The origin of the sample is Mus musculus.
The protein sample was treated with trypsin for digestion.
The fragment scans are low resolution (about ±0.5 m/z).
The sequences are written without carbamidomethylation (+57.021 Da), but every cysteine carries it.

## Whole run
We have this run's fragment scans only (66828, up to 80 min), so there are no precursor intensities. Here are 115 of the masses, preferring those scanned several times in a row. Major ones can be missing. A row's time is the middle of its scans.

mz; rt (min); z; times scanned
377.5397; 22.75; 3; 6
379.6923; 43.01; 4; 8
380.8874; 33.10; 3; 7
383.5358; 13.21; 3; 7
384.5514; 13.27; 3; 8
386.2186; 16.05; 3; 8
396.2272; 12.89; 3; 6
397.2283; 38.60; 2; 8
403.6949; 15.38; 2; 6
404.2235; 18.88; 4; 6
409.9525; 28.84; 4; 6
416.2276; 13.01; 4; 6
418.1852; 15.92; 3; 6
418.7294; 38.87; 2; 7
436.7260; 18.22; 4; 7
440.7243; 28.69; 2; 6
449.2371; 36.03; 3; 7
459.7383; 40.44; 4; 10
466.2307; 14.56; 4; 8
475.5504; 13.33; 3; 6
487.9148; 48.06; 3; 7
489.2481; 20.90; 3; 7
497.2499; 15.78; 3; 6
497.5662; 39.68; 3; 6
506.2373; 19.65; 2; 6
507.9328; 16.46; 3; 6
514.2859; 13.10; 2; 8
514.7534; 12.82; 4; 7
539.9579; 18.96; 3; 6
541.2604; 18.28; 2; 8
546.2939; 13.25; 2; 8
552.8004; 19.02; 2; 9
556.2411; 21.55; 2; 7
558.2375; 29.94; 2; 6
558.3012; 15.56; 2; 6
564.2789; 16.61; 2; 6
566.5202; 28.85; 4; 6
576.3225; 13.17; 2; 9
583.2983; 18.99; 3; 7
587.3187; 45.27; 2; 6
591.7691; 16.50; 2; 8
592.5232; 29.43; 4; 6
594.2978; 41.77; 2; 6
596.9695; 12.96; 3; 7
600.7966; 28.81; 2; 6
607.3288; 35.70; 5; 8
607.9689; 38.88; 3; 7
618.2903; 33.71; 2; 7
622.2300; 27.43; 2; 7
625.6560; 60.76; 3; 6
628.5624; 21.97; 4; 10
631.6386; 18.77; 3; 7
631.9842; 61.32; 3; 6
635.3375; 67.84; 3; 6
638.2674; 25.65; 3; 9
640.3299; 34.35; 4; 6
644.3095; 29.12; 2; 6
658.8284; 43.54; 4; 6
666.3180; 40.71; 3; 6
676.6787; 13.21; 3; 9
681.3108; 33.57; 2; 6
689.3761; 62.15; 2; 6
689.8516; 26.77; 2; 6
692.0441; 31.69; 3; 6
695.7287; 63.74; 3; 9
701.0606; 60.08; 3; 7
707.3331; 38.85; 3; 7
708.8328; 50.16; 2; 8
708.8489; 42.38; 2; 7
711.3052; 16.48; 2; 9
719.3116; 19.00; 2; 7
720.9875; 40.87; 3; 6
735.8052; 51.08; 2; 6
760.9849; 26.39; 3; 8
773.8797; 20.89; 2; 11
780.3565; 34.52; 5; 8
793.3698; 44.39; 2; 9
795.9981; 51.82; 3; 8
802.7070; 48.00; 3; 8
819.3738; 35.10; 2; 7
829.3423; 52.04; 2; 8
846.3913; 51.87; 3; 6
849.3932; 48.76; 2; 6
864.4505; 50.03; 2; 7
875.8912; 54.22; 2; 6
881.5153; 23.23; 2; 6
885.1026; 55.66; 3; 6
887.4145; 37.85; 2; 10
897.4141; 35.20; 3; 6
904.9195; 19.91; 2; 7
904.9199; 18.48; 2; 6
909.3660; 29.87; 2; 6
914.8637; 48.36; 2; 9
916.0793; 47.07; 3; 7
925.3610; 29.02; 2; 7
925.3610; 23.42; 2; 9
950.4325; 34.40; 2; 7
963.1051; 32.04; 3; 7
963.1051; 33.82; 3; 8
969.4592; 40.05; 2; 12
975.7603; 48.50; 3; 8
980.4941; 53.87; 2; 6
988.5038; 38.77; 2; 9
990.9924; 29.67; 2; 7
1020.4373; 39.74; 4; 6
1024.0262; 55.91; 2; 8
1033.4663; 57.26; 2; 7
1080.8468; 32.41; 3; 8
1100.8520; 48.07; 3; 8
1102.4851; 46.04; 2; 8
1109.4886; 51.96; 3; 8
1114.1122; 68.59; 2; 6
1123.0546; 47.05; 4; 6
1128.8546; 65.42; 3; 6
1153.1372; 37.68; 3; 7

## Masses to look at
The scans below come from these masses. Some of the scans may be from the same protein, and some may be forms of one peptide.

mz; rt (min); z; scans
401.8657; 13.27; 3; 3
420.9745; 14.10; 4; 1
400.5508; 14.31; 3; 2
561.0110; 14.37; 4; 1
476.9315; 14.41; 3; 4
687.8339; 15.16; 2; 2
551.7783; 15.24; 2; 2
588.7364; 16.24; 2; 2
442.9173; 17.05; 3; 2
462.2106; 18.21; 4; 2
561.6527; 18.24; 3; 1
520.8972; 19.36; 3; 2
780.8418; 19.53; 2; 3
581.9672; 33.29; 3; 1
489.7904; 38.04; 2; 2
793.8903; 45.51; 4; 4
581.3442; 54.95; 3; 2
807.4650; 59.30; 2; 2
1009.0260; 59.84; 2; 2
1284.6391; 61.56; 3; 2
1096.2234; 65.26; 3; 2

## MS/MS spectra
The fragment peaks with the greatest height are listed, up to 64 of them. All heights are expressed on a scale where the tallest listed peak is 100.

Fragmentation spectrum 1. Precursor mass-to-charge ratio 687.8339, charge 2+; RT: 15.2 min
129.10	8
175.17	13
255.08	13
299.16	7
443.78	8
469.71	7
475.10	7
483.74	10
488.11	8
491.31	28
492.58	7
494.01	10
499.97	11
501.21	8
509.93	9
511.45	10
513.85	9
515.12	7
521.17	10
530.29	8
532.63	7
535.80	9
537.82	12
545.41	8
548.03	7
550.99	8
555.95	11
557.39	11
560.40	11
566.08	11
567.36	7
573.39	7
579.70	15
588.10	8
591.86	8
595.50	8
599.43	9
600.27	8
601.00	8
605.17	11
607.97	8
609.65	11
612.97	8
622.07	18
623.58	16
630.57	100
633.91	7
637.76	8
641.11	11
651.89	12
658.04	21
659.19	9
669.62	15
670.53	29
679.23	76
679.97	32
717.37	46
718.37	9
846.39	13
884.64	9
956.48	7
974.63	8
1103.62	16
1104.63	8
Peak labels: y1 (175.17); b2-NH3 (255.08); y5 (491.31); b9++ (513.85); b10++ (557.39); b11++ (601.00); y11++ (630.57); parent-H2O++ (679.23); y7 (717.37); y7 isotope (718.37); y8 (846.39); y9-H2O (956.48); y9 (974.63); y10 (1103.62); y10 isotope (1104.63)
ID: DREKEPEAASSR - secure
From: Ubiquitin carboxyl-terminal hydrolase 39 (Usp39, Q3TIX9)

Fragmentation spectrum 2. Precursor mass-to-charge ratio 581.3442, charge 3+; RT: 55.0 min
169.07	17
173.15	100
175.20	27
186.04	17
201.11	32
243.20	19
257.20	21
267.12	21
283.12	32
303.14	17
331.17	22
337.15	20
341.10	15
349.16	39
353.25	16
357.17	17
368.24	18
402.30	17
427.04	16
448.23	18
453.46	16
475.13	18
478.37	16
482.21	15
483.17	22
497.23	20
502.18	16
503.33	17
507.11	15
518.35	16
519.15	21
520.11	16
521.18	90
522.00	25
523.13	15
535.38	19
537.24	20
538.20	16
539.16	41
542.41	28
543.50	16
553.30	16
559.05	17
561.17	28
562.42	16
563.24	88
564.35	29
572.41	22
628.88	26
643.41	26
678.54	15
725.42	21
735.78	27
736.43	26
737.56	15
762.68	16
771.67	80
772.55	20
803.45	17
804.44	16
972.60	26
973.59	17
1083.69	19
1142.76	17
Peak labels: a2 (173.15); b2 (201.11); y2 (303.14); b4-H2O (341.10); y3 (402.30); y10++ (628.88); y5 (643.41); y12++ (736.43); y13++ or y6 (771.67); y9 (1142.76)
ID: SLASQLEEIKLQVRK - secure
From: Leucine zipper protein 1 (Luzp1, Q8R4U7)

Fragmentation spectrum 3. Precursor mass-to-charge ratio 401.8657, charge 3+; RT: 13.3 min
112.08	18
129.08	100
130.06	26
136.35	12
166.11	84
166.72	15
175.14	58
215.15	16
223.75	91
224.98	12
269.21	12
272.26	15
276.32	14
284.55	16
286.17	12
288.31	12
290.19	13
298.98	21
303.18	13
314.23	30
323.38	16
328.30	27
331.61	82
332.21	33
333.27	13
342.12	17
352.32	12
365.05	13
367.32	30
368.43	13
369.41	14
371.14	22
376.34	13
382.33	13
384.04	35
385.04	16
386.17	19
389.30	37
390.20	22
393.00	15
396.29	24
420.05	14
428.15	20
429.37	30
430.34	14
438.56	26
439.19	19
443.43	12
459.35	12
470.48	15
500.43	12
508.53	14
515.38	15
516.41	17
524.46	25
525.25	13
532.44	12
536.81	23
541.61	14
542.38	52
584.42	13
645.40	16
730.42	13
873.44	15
Peak labels: y1 (175.14); y3++ (223.75); b3 (328.30); y5++ or y2 (331.61); y6++ (389.30); parent-H2O+++ (396.29); y7++ (439.19); b9++ (515.38); b5 (542.38); b8 (873.44)
ID: NGRVDSEDRR - secure
From: Ubiquitin carboxyl-terminal hydrolase 39 (Usp39, Q3TIX9)

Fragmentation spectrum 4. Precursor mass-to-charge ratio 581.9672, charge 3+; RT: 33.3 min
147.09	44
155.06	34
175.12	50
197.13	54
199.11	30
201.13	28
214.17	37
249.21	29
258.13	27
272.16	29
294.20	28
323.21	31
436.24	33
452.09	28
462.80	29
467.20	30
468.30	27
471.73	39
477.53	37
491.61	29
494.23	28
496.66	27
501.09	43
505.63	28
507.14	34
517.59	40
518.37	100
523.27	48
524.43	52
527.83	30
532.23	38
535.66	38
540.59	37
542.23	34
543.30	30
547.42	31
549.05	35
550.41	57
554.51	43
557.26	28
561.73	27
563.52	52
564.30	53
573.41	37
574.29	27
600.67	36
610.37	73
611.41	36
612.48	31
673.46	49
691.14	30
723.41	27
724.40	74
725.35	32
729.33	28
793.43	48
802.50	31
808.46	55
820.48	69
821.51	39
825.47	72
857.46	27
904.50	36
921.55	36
Peak labels: y1 (175.12); y4 (436.24); y9++ (462.80); y5 (523.27); y6 (610.37); b7 (673.46); y7 (724.40); y7 isotope (725.35); y16++ (808.46); b8 (820.48); b8 isotope (821.51); y8 (825.47)
ID: KVLGSSTFVTNSSSSSR - secure
From: PCNA-associated factor (Pclaf, Q9CQX4)

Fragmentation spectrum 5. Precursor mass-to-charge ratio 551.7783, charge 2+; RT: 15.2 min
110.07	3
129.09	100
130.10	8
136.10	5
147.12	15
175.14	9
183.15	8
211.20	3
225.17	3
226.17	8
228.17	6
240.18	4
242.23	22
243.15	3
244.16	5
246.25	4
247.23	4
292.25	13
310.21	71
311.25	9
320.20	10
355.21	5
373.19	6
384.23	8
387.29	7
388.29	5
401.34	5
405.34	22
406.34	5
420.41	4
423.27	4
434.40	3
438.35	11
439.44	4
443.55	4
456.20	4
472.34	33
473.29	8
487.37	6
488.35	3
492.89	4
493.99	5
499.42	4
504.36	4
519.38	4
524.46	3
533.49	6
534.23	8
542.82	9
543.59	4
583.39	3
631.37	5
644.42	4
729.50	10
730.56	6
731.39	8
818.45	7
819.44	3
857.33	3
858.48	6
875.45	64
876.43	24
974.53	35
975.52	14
Peak labels: y1 (175.14); b2-NH3 (211.20); b2 (228.17); b4-NH3 (355.21); y3-NH3 (384.23); y3 (401.34); y9++ (438.35); y4 (472.34); y4 isotope (473.29); parent-H2O++ (542.82); b7 (631.37); y6 (644.42); y7 (731.39); y8 (818.45); y8 isotope (819.44); y9-NH3 (858.48); y9 (875.45); y9 isotope (876.43); y10 (974.53); y10 isotope (975.52)
ID: KVGSSGDAPER - secure
From: a variant or close relative of Leucine zipper protein 1 (Luzp1, Q8R4U7)

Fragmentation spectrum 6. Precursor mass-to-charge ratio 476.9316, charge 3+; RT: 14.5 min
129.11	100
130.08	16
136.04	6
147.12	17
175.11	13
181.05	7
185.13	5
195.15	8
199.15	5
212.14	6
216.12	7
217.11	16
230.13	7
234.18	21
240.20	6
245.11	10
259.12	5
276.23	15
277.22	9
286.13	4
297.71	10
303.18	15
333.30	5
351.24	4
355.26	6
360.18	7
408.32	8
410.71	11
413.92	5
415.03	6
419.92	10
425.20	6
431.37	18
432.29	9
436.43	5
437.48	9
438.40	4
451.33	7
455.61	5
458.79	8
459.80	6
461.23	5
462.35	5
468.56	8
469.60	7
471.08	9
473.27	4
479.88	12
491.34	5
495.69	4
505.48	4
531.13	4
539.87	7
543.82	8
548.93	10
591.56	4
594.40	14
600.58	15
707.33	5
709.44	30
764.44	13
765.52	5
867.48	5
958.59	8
Peak labels: y1-H2O (129.11); y1 (147.12); b2-H2O (212.14); y2-H2O (216.12); y2-NH3 (217.11); b2 (230.13); y2 (234.18); y9++ (451.33); y5-H2O (473.27); y10++ (479.88); y5 (491.34); b10++ (505.48); y11++ (543.82); b11++ (548.93); y12++ (600.58); y7 (707.33); y8 (764.44); y8 isotope (765.52); y10 (958.59)
ID: TKLKGHGSEASVSK - secure
From: Leucine zipper protein 1 (Luzp1, Q8R4U7)

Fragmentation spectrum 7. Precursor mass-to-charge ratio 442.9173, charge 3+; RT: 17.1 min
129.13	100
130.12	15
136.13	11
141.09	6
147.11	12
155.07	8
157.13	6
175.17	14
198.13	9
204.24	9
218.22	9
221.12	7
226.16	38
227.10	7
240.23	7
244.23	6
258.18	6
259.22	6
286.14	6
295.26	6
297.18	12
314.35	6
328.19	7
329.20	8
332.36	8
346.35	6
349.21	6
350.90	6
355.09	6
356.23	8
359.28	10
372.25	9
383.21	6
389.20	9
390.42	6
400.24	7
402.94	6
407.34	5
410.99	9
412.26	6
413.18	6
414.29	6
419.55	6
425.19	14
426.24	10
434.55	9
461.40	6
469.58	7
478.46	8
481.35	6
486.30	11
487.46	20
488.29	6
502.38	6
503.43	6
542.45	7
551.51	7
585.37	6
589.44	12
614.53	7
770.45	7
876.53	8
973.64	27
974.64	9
Peak labels: b2 (129.13); y1 (147.11); a3 (198.13); y2 (204.24); b3 (226.16); y6++ (295.26); y3-H2O (314.35); y3 (332.36); b9++ (413.18); y10-H2O++ (478.46); y10++ (487.46); y5 (502.38); y11++ (551.51); y6 (589.44); y9 (876.53); y10 (973.64); y10 isotope (974.64)
ID: GAPKPGTESGLKGK - secure
From: Leucine zipper protein 1 (Luzp1, Q8R4U7)

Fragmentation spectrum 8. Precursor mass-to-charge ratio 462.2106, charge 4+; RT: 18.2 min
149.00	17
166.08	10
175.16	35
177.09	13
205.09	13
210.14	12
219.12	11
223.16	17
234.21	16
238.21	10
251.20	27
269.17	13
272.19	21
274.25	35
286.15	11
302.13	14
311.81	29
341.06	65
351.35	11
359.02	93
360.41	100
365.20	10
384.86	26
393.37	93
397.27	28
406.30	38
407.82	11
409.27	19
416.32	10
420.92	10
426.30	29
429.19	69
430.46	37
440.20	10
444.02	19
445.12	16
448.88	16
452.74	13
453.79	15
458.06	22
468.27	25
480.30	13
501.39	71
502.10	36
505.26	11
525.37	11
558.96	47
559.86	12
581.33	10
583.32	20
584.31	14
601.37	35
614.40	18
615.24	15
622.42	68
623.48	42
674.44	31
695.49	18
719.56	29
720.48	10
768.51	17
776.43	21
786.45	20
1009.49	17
Peak labels: y1 (175.16); b2-NH3 (269.17); y2 (274.25); b2 (286.15); y6++ (393.37); b3-H2O (397.27); b4-H2O (468.27); y8++ (501.39); y9++ (558.96); b5-H2O (583.32); b5 (601.37); y6-NH3 (768.51)
ID: EREADEDSEPEREVR - secure
From: Ubiquitin carboxyl-terminal hydrolase 39 (Usp39, Q3TIX9)

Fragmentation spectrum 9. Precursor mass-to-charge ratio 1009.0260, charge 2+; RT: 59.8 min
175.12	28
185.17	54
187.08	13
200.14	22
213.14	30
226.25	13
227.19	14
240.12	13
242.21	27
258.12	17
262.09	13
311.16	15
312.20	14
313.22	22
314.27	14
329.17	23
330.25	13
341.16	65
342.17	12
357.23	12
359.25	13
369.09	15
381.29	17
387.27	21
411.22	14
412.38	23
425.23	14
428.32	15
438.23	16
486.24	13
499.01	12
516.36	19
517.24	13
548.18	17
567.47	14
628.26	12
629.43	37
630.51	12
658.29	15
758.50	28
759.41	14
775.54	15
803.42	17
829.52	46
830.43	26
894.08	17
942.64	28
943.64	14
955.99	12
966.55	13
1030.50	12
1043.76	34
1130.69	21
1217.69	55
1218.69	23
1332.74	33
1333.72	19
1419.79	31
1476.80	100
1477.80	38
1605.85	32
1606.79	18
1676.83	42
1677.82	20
Peak labels: y1 (175.12); a2 (185.17); b2 (213.14); a3 (313.22); b3 (341.16); y3 (387.27); b4 (412.38); y4 (516.36); y5 (629.43); y5 isotope (630.51); y6 (758.50); y6 isotope (759.41); y15++ (803.42); y7 (829.52); y7 isotope (830.43); y8 (942.64); y8 isotope (943.64); y9 (1043.76); y10 (1130.69); y11 (1217.69); y11 isotope (1218.69); y12 (1332.74); y12 isotope (1333.72); y13 (1419.79); y14 (1476.80); y14 isotope (1477.80); y15 (1605.85); y15 isotope (1606.79); y16 (1676.83); y16 isotope (1677.82)
ID: VIQAEGSDSSTLAEIEVLR - secure
From: Leucine zipper protein 1 (Luzp1, Q8R4U7)

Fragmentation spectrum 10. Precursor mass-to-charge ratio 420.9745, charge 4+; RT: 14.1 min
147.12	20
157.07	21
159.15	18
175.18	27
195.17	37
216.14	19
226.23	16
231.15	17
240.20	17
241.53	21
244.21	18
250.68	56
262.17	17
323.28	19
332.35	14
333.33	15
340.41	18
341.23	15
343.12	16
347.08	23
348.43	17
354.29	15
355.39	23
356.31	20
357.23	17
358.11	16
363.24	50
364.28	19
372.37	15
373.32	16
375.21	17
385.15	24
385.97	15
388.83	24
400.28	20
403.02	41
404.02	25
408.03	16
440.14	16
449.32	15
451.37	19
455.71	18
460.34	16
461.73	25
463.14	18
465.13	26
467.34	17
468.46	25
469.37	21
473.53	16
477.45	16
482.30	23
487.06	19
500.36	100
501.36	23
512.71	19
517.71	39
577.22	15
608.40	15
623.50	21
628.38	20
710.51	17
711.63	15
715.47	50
Peak labels: y1 (175.18); y2-H2O (244.21); y4++ (250.68); y2 (262.17); b7++ (355.39); y3 (363.24); y8++ (451.37); y4-H2O (482.30); y9++ (487.06); y4 (500.36); y4 isotope (501.36); y12++ (623.50); y5 (628.38); b14++ (710.51); y6 (715.47)
ID: LKGHGSEASVSKHTSR - secure
From: Leucine zipper protein 1 (Luzp1, Q8R4U7)

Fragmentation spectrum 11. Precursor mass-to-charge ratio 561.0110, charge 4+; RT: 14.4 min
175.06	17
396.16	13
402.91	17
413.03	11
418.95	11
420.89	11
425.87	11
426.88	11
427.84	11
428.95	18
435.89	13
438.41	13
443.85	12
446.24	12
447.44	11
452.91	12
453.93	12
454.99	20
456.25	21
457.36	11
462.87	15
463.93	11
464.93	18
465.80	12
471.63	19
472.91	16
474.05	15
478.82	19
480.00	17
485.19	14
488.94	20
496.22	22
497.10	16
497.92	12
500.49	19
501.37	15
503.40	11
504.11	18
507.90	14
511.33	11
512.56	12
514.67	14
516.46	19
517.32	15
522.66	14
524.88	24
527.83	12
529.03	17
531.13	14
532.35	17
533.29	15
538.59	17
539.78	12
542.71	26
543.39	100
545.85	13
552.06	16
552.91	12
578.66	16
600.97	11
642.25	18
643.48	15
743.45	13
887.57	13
Peak labels: y1 (175.06); y4 (456.25); y5 (543.39); y6 (642.25); y7 (743.45); y9 (887.57)
ID: KKTESESESSSSSGSTVSGHSR - probable
From: Unconventional myosin-XVIIIa (Myo18a, A0A4Y5WWJ7)

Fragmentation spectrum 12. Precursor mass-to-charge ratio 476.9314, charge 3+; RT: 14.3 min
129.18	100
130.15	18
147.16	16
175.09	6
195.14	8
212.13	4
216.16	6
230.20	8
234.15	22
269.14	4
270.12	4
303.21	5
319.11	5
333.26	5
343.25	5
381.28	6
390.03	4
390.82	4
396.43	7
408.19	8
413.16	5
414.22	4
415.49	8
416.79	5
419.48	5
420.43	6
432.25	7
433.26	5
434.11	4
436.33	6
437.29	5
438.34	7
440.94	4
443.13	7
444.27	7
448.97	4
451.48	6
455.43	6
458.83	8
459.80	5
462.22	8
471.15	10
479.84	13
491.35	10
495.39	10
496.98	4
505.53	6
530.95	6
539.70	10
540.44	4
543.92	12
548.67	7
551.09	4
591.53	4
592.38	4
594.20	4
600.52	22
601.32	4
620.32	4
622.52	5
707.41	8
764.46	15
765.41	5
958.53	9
Same precursor as scan 6 and at about the same time. Recurring here: scan 6's y2, y5, y7, y8, y10, y10++, y11++ and y12++.
Peak labels: y1-H2O (129.18); y1 (147.16); y2-H2O (216.16); b2 (230.20); y2 (234.15); b3 (343.25); y4 (420.43); y10++ (479.84); y5 (491.35); y11++ (543.92); y12++ (600.52); y6 (620.32); y7 (707.41); y8 (764.46); y8 isotope (765.41); y10 (958.53)
ID: TKLKGHGSEASVSK - secure
From: Leucine zipper protein 1 (Luzp1, Q8R4U7)

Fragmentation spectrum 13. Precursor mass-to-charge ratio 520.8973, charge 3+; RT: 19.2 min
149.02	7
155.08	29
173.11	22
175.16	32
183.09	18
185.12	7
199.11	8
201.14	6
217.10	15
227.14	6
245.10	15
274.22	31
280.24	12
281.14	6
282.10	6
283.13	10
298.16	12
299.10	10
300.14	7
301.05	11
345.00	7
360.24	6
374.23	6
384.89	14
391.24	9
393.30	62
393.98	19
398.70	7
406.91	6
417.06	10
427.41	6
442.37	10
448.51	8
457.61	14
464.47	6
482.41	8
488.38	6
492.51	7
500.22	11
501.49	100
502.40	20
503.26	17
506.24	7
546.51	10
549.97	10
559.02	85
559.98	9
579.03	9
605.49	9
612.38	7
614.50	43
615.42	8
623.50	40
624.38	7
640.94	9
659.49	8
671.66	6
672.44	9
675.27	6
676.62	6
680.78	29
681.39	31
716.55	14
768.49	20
Against scan 8, this peptide measures about 285.14 Da lighter. The peaks in common include that scan's y1, y2, y6++, y8++ and y9++.
Peak labels: a2 (173.11); y1 (175.16); b2-H2O (183.09); b2 (201.14); y2 (274.22); y4++ (280.24); b3-H2O (298.16); y6++ (393.30); y8++ (501.49); y9++ (559.02); y10-H2O++ (614.50); y10++ (623.50); y11++ (680.78); y12++ (716.55)
ID: EADEDSEPEREVR - secure
From: Ubiquitin carboxyl-terminal hydrolase 39 (Usp39, Q3TIX9)

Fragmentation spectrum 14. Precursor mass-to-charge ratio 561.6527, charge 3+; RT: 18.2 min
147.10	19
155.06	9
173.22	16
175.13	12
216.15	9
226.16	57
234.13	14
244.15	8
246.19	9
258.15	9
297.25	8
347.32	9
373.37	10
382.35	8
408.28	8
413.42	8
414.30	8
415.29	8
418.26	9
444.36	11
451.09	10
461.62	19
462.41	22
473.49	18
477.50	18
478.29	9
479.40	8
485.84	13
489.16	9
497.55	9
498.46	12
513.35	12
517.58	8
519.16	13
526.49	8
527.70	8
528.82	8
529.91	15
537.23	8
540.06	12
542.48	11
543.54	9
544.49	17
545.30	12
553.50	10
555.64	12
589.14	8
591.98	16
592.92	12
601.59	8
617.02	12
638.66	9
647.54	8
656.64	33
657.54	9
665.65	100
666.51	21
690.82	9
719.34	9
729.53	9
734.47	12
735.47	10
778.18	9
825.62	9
Relative to scan 7, this peptide measures about 356.21 Da heavier. Shared peaks include scan 7's b3, b9++ and y1. Moved by the same mass, divided by the ion's charge: scan 7's y6++ to 473.49 (y9++ here), y10++ to 665.65 (y13++ here), y11++ to 729.53 (y14++ here).
Peak labels: y1 (147.10); b3 (226.16); y2-H2O (258.15); b9++ (413.42); y9++ (473.49); b11++ (498.46); y12++ (617.02); y13-H2O++ (656.64); y13++ (665.65); y14++ (729.53); y15++ (778.18)
ID: GAPKPGTESGLKGKVEK - secure
From: Leucine zipper protein 1 (Luzp1, Q8R4U7)

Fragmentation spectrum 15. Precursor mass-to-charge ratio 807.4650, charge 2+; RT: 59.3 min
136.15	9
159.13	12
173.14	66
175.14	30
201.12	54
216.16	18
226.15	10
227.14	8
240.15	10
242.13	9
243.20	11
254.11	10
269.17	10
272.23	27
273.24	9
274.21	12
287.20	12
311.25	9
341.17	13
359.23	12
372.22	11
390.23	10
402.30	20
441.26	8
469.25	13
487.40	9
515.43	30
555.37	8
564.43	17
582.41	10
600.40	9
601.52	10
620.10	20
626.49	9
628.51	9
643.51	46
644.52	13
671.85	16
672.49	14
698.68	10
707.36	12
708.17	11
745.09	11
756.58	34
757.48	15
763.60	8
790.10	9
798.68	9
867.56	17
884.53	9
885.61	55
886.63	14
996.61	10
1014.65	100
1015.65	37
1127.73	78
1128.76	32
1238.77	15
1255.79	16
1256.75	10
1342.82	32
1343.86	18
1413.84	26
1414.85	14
Relative to scan 2, this peptide measures about 128.10 Da lighter. Recurring here: that scan's b2. Moved by the same mass, divided by the ion's charge: that scan's y2 to 175.14 (y1 here), y3 to 274.21 (y2 here), y5 to 515.43 (y4 here), y9 to 1014.65 (y8 here), y10++ to 564.43 (y9++ here).
Peak labels: a2 (173.14); y1 (175.14); b2 (201.12); b3-H2O (254.11); b3 (272.23); y2 (274.21); b4-H2O (341.17); b4 (359.23); y3 (402.30); b5-H2O (469.25); b5 (487.40); y4 (515.43); y9++ (564.43); b6-H2O (582.41); b6 (600.40); y5-NH3 (626.49); y10++ (628.51); y5 (643.51); y5 isotope (644.52); y11++ (671.85); y12++ (707.36); y6 (756.58); y6 isotope (757.48); parent-H2O++ (798.68); y7-H2O (867.56); y7 (885.61); y7 isotope (886.63); y8-H2O (996.61); y8 (1014.65); y8 isotope (1015.65); y9 (1127.73); y9 isotope (1128.76); y10-NH3 (1238.77); y10 (1255.79); y10 isotope (1256.75); y11 (1342.82); y11 isotope (1343.86); y12 (1413.84); y12 isotope (1414.85)
ID: SLASQLEEIKLQVR - secure
From: Leucine zipper protein 1 (Luzp1, Q8R4U7)

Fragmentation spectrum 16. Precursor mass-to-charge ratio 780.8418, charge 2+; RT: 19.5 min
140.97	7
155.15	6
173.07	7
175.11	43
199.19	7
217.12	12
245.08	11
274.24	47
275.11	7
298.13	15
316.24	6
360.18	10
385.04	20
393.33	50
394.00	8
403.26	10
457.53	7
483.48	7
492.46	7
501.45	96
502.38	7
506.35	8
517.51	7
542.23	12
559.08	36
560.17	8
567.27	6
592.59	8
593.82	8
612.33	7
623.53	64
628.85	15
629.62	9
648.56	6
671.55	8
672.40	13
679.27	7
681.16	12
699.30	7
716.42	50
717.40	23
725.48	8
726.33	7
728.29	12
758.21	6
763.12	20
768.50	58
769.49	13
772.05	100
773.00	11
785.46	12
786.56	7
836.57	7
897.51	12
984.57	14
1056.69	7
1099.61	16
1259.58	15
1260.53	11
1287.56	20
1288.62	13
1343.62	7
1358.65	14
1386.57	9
Same neutral mass as scan 13, at another charge and at about the same time. Shared peaks include scan 13's y1, y2, y6++, y8++, y10++, y11++ and y12++.
Peak labels: a2 (173.07); y1 (175.11); y2 (274.24); b3-H2O (298.13); b3 (316.24); y6++ (393.33); y3 (403.26); y8-H2O++ (492.46); y8++ (501.45); b5-H2O (542.23); y9++ or y4 (559.08); y10++ (623.53); y11++ (681.16); y12++ (716.42); b7-H2O (758.21); y6-NH3 (768.50); y6-NH3 isotope (769.49); parent-H2O++ (772.05); y6 (785.46); y6 isotope (786.56); y7-NH3 (897.51); y8-NH3 or b9-H2O (984.57); y9-NH3 (1099.61); a11 (1259.58); b11 (1287.56); b11 isotope (1288.62); y11-NH3 (1343.62); a12 (1358.65); b12 (1386.57)
ID: EADEDSEPEREVR - secure
From: Ubiquitin carboxyl-terminal hydrolase 39 (Usp39, Q3TIX9)

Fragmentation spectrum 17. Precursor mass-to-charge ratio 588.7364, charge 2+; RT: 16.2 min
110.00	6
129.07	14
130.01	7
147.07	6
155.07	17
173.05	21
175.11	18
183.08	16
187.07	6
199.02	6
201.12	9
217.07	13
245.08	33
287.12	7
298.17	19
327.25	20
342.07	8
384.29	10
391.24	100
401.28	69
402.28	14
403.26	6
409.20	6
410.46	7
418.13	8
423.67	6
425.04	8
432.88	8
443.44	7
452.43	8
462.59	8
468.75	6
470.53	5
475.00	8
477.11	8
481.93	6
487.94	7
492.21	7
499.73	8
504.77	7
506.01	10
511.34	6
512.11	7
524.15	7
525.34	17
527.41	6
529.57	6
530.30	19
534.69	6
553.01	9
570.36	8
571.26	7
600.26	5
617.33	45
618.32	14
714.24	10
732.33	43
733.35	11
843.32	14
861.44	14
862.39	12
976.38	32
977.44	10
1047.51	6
Peak labels: a2 (173.05); y1 (175.11); b2-H2O (183.08); b2 (201.12); y2-NH3 (287.12); b3-H2O (298.17); y3-NH3 (384.29); y3 (401.28); y3 isotope (402.28); y4 (530.30); y5-NH3 (600.26); y5 (617.33); y5 isotope (618.32); y6-H2O (714.24); y6 (732.33); y6 isotope (733.35); y7-H2O (843.32); y7 (861.44); y8 (976.38); y8 isotope (977.44); y9 (1047.51)
ID: EADEDSEPER - secure
From: Ubiquitin carboxyl-terminal hydrolase 39 (Usp39, Q3TIX9)

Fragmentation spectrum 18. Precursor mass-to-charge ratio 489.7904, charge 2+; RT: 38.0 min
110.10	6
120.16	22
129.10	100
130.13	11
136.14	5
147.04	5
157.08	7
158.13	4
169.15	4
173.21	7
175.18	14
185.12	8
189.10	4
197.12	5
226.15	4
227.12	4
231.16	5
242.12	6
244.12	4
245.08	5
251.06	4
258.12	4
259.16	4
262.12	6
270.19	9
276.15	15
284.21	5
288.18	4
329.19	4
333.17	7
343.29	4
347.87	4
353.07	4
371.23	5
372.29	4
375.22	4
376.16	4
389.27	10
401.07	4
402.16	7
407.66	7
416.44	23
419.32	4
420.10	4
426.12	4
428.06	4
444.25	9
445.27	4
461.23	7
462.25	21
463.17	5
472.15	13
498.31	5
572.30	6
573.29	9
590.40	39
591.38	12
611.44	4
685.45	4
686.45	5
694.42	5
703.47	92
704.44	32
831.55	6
Peak labels: y1 (175.18); y2-H2O (244.12); b2-H2O (258.12); b2-NH3 (259.16); y2 (262.12); b2 (276.15); b3-H2O (371.23); y3 (375.22); b3 (389.27); y7++ (416.44); y4-H2O (444.25); y4 (462.25); y4 isotope (463.17); y5-H2O (572.30); y5-NH3 (573.29); y5 (590.40); y5 isotope (591.38); y6-H2O (685.45); y6-NH3 (686.45); y6 (703.47); y6 isotope (704.44); y7 (831.55)
ID: FKLQSLSR - secure
From: Leucine zipper protein 1 (Luzp1, Q8R4U7)

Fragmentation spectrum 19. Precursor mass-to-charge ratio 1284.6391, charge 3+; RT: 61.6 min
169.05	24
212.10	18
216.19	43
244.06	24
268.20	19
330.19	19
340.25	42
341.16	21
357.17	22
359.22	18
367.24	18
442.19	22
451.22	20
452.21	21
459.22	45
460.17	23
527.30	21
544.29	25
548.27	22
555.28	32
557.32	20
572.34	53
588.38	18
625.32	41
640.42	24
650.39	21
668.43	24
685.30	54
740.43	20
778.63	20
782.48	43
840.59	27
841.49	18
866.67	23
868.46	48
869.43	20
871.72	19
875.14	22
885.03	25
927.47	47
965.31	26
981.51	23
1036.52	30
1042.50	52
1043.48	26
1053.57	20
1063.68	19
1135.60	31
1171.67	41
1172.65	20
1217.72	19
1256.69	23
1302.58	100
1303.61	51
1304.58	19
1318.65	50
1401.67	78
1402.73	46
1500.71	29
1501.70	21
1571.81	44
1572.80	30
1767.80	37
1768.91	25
Peak labels: b2 (216.19); y3 (359.22); b4-NH3 (442.19); b4 (459.22); a5 (544.29); b5-NH3 (555.28); b5 (572.34); y5 (625.32); b6-NH3 (668.43); b6 (685.30); y7 (840.59); y7 isotope (841.49); y8 (927.47); y9 (1042.50); y9 isotope (1043.48); y10 (1171.67); y10 isotope (1172.65); b11 (1217.72); y11 (1302.58); y11 isotope (1303.61); y12 (1401.67); y12 isotope (1402.73); y13 (1500.71); y13 isotope (1501.70); y14 (1571.81); y14 isotope (1572.80); y16 (1767.80); y16 isotope (1768.91)
ID: SQENILQGFSLPNKEGVDQPVAVVMEDSSQHEALR - secure
From: Leucine zipper protein 1 (Luzp1, Q8R4U7)

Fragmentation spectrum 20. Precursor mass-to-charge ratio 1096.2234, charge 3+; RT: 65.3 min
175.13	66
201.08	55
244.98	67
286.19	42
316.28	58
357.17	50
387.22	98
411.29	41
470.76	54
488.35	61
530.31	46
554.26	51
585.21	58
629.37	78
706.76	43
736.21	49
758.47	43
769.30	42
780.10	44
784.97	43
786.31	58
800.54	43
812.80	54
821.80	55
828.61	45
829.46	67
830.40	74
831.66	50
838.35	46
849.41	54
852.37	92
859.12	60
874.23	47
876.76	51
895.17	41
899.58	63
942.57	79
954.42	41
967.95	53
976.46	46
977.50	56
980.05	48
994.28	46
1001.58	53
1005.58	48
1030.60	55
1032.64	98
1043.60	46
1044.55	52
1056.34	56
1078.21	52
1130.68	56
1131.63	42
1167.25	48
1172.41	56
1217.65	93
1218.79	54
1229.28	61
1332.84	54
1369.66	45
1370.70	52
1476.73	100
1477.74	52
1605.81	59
Compared with scan 9, the neutral mass is about 1269.61 Da heavier. The peaks in common include that scan's y7, y8, y9, y10, y11, y12, y14 and y15.
Peak labels: y1 (175.13); b2 (201.08); y3 (387.22); y5 (629.37); y6 (758.47); b7 (786.31); y7 (829.46); y8 (942.57); y9 (1043.60); y10 (1130.68); y10 isotope (1131.63); y11 (1217.65); y11 isotope (1218.79); y12 (1332.84); b12 (1369.66); y14 (1476.73); y14 isotope (1477.74); y15 (1605.81)
ID: AEDELLDLQDKVIQAEGSDSSTLAEIEVLR - secure
From: Leucine zipper protein 1 (Luzp1, Q8R4U7)

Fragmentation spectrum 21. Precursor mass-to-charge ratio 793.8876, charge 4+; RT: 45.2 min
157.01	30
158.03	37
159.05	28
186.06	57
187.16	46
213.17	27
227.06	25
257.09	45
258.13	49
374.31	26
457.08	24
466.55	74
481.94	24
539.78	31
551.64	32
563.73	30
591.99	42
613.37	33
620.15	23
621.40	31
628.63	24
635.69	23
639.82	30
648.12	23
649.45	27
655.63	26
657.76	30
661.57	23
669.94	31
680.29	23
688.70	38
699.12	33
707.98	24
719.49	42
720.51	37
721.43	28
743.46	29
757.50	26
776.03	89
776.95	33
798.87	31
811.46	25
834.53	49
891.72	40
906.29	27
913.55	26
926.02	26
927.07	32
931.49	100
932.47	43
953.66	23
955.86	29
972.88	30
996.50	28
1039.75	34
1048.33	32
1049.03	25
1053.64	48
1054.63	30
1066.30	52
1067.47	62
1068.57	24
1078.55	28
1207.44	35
Peak labels: a2 (158.03); b2 (186.06); b3 (257.09); y4 (374.31); b6 (613.37); y6 (648.12); b13++ or b20+++ (699.12); y7 (719.49); y8 or b16++ (834.53); b17++ (891.72); y9-H2O (913.55); b18++ (927.07); y9 (931.49); y9 isotope (932.47); y27+++ (972.88); b20++ (1048.33); y20++ (1066.30); y10 (1078.55); y11 (1207.44)
ID: NAAIENDSVKPTRPSSNAIEFPDANCAGVK - probable
From: Leucine zipper protein 1 (Luzp1, Q8R4U7)

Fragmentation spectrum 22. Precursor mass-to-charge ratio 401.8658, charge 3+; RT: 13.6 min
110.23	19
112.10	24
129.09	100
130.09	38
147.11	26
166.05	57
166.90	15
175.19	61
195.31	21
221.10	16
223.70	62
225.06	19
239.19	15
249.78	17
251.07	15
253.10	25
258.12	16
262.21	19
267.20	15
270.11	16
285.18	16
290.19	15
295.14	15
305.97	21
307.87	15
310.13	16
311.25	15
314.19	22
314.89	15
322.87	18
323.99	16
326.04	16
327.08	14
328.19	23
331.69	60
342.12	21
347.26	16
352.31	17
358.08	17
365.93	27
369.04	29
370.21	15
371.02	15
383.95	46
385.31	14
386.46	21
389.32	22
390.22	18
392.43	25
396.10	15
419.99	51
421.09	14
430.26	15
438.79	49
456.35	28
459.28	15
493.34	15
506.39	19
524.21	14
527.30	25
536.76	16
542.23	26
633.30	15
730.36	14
Same precursor as scan 3 and at about the same time. Shared peaks include scan 3's b3, b5, y1, y3++, y6++ and y7++.
Peak labels: y2++ (166.05); y1 (175.19); y3++ (223.70); b3 (328.19); y5++ (331.69); y6++ (389.32); parent-H2O+++ (396.10); y7++ (438.79); b5 (542.23)
ID: NGRVDSEDRR - secure
From: Ubiquitin carboxyl-terminal hydrolase 39 (Usp39, Q3TIX9)

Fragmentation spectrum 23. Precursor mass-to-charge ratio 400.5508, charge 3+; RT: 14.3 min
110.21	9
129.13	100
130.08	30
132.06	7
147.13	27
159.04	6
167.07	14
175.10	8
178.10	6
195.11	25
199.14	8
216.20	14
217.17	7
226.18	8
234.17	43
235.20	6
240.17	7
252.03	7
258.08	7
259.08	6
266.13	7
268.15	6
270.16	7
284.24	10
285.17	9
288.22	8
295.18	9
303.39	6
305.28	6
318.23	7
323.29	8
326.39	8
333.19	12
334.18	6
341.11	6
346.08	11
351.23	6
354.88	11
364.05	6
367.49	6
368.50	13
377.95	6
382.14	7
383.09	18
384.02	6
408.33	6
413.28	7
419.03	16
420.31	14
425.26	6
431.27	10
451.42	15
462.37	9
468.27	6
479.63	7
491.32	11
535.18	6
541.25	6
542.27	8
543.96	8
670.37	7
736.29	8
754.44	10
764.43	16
Against scan 12, the neutral mass is about 229.14 Da lighter. Shared peaks include that scan's y1, y2, y4, y5, y8 and y11++.
Peak labels: imm. H (110.21); y1-H2O (129.13); y1 (147.13); y2-H2O (216.20); y2 (234.17); y3 (333.19); y8++ (383.09); a4 (408.33); y4 (420.31); y9++ (451.42); y5 (491.32); y11++ (543.96); y8 (764.43)
ID: LKGHGSEASVSK - secure
From: Leucine zipper protein 1 (Luzp1, Q8R4U7)

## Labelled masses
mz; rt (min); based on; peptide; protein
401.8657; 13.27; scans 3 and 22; NGRVDSEDRR; Usp39
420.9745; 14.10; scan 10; LKGHGSEASVSKHTSR; Luzp1
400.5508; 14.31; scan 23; LKGHGSEASVSK; Luzp1
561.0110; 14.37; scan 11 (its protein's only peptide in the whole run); KKTESESESSSSSGSTVSGHSR; Myo18a (rests on one peptide)
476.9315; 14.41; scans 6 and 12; TKLKGHGSEASVSK; Luzp1
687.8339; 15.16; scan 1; DREKEPEAASSR; Usp39
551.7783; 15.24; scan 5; KVGSSGDAPER; a variant or close relative of Luzp1
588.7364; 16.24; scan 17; EADEDSEPER; Usp39
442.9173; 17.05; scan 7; GAPKPGTESGLKGK; Luzp1
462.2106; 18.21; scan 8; EREADEDSEPEREVR; Usp39
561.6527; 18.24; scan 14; GAPKPGTESGLKGKVEK; Luzp1
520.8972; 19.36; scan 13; EADEDSEPEREVR; Usp39
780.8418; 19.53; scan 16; EADEDSEPEREVR; Usp39
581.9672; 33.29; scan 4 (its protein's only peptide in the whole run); KVLGSSTFVTNSSSSSR; Pclaf (rests on one peptide)
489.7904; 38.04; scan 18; FKLQSLSR; Luzp1
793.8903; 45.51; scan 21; NAAIENDSVKPTRPSSNAIEFPDANCAGVK; Luzp1
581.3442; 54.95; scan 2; SLASQLEEIKLQVRK; Luzp1
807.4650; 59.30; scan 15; SLASQLEEIKLQVR; Luzp1
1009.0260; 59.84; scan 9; VIQAEGSDSSTLAEIEVLR; Luzp1
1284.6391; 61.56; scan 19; SQENILQGFSLPNKEGVDQPVAVVMEDSSQHEALR; Luzp1
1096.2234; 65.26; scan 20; AEDELLDLQDKVIQAEGSDSSTLAEIEVLR; Luzp1

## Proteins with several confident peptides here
- Scans 1, 3, 8, 13, 16, 17 and 22: 5 peptides of Ubiquitin carboxyl-terminal hydrolase 39 (Usp39, Q3TIX9). These scans cover residues 33-44, 74-88 and 91-100 of its 564 residues.
- Scans 2, 5, 6, 7, 9, 10, 12, 14, 15, 18, 19, 20, 21 and 23: 13 peptides of Leucine zipper protein 1 (Luzp1, Q8R4U7) or of its close relatives.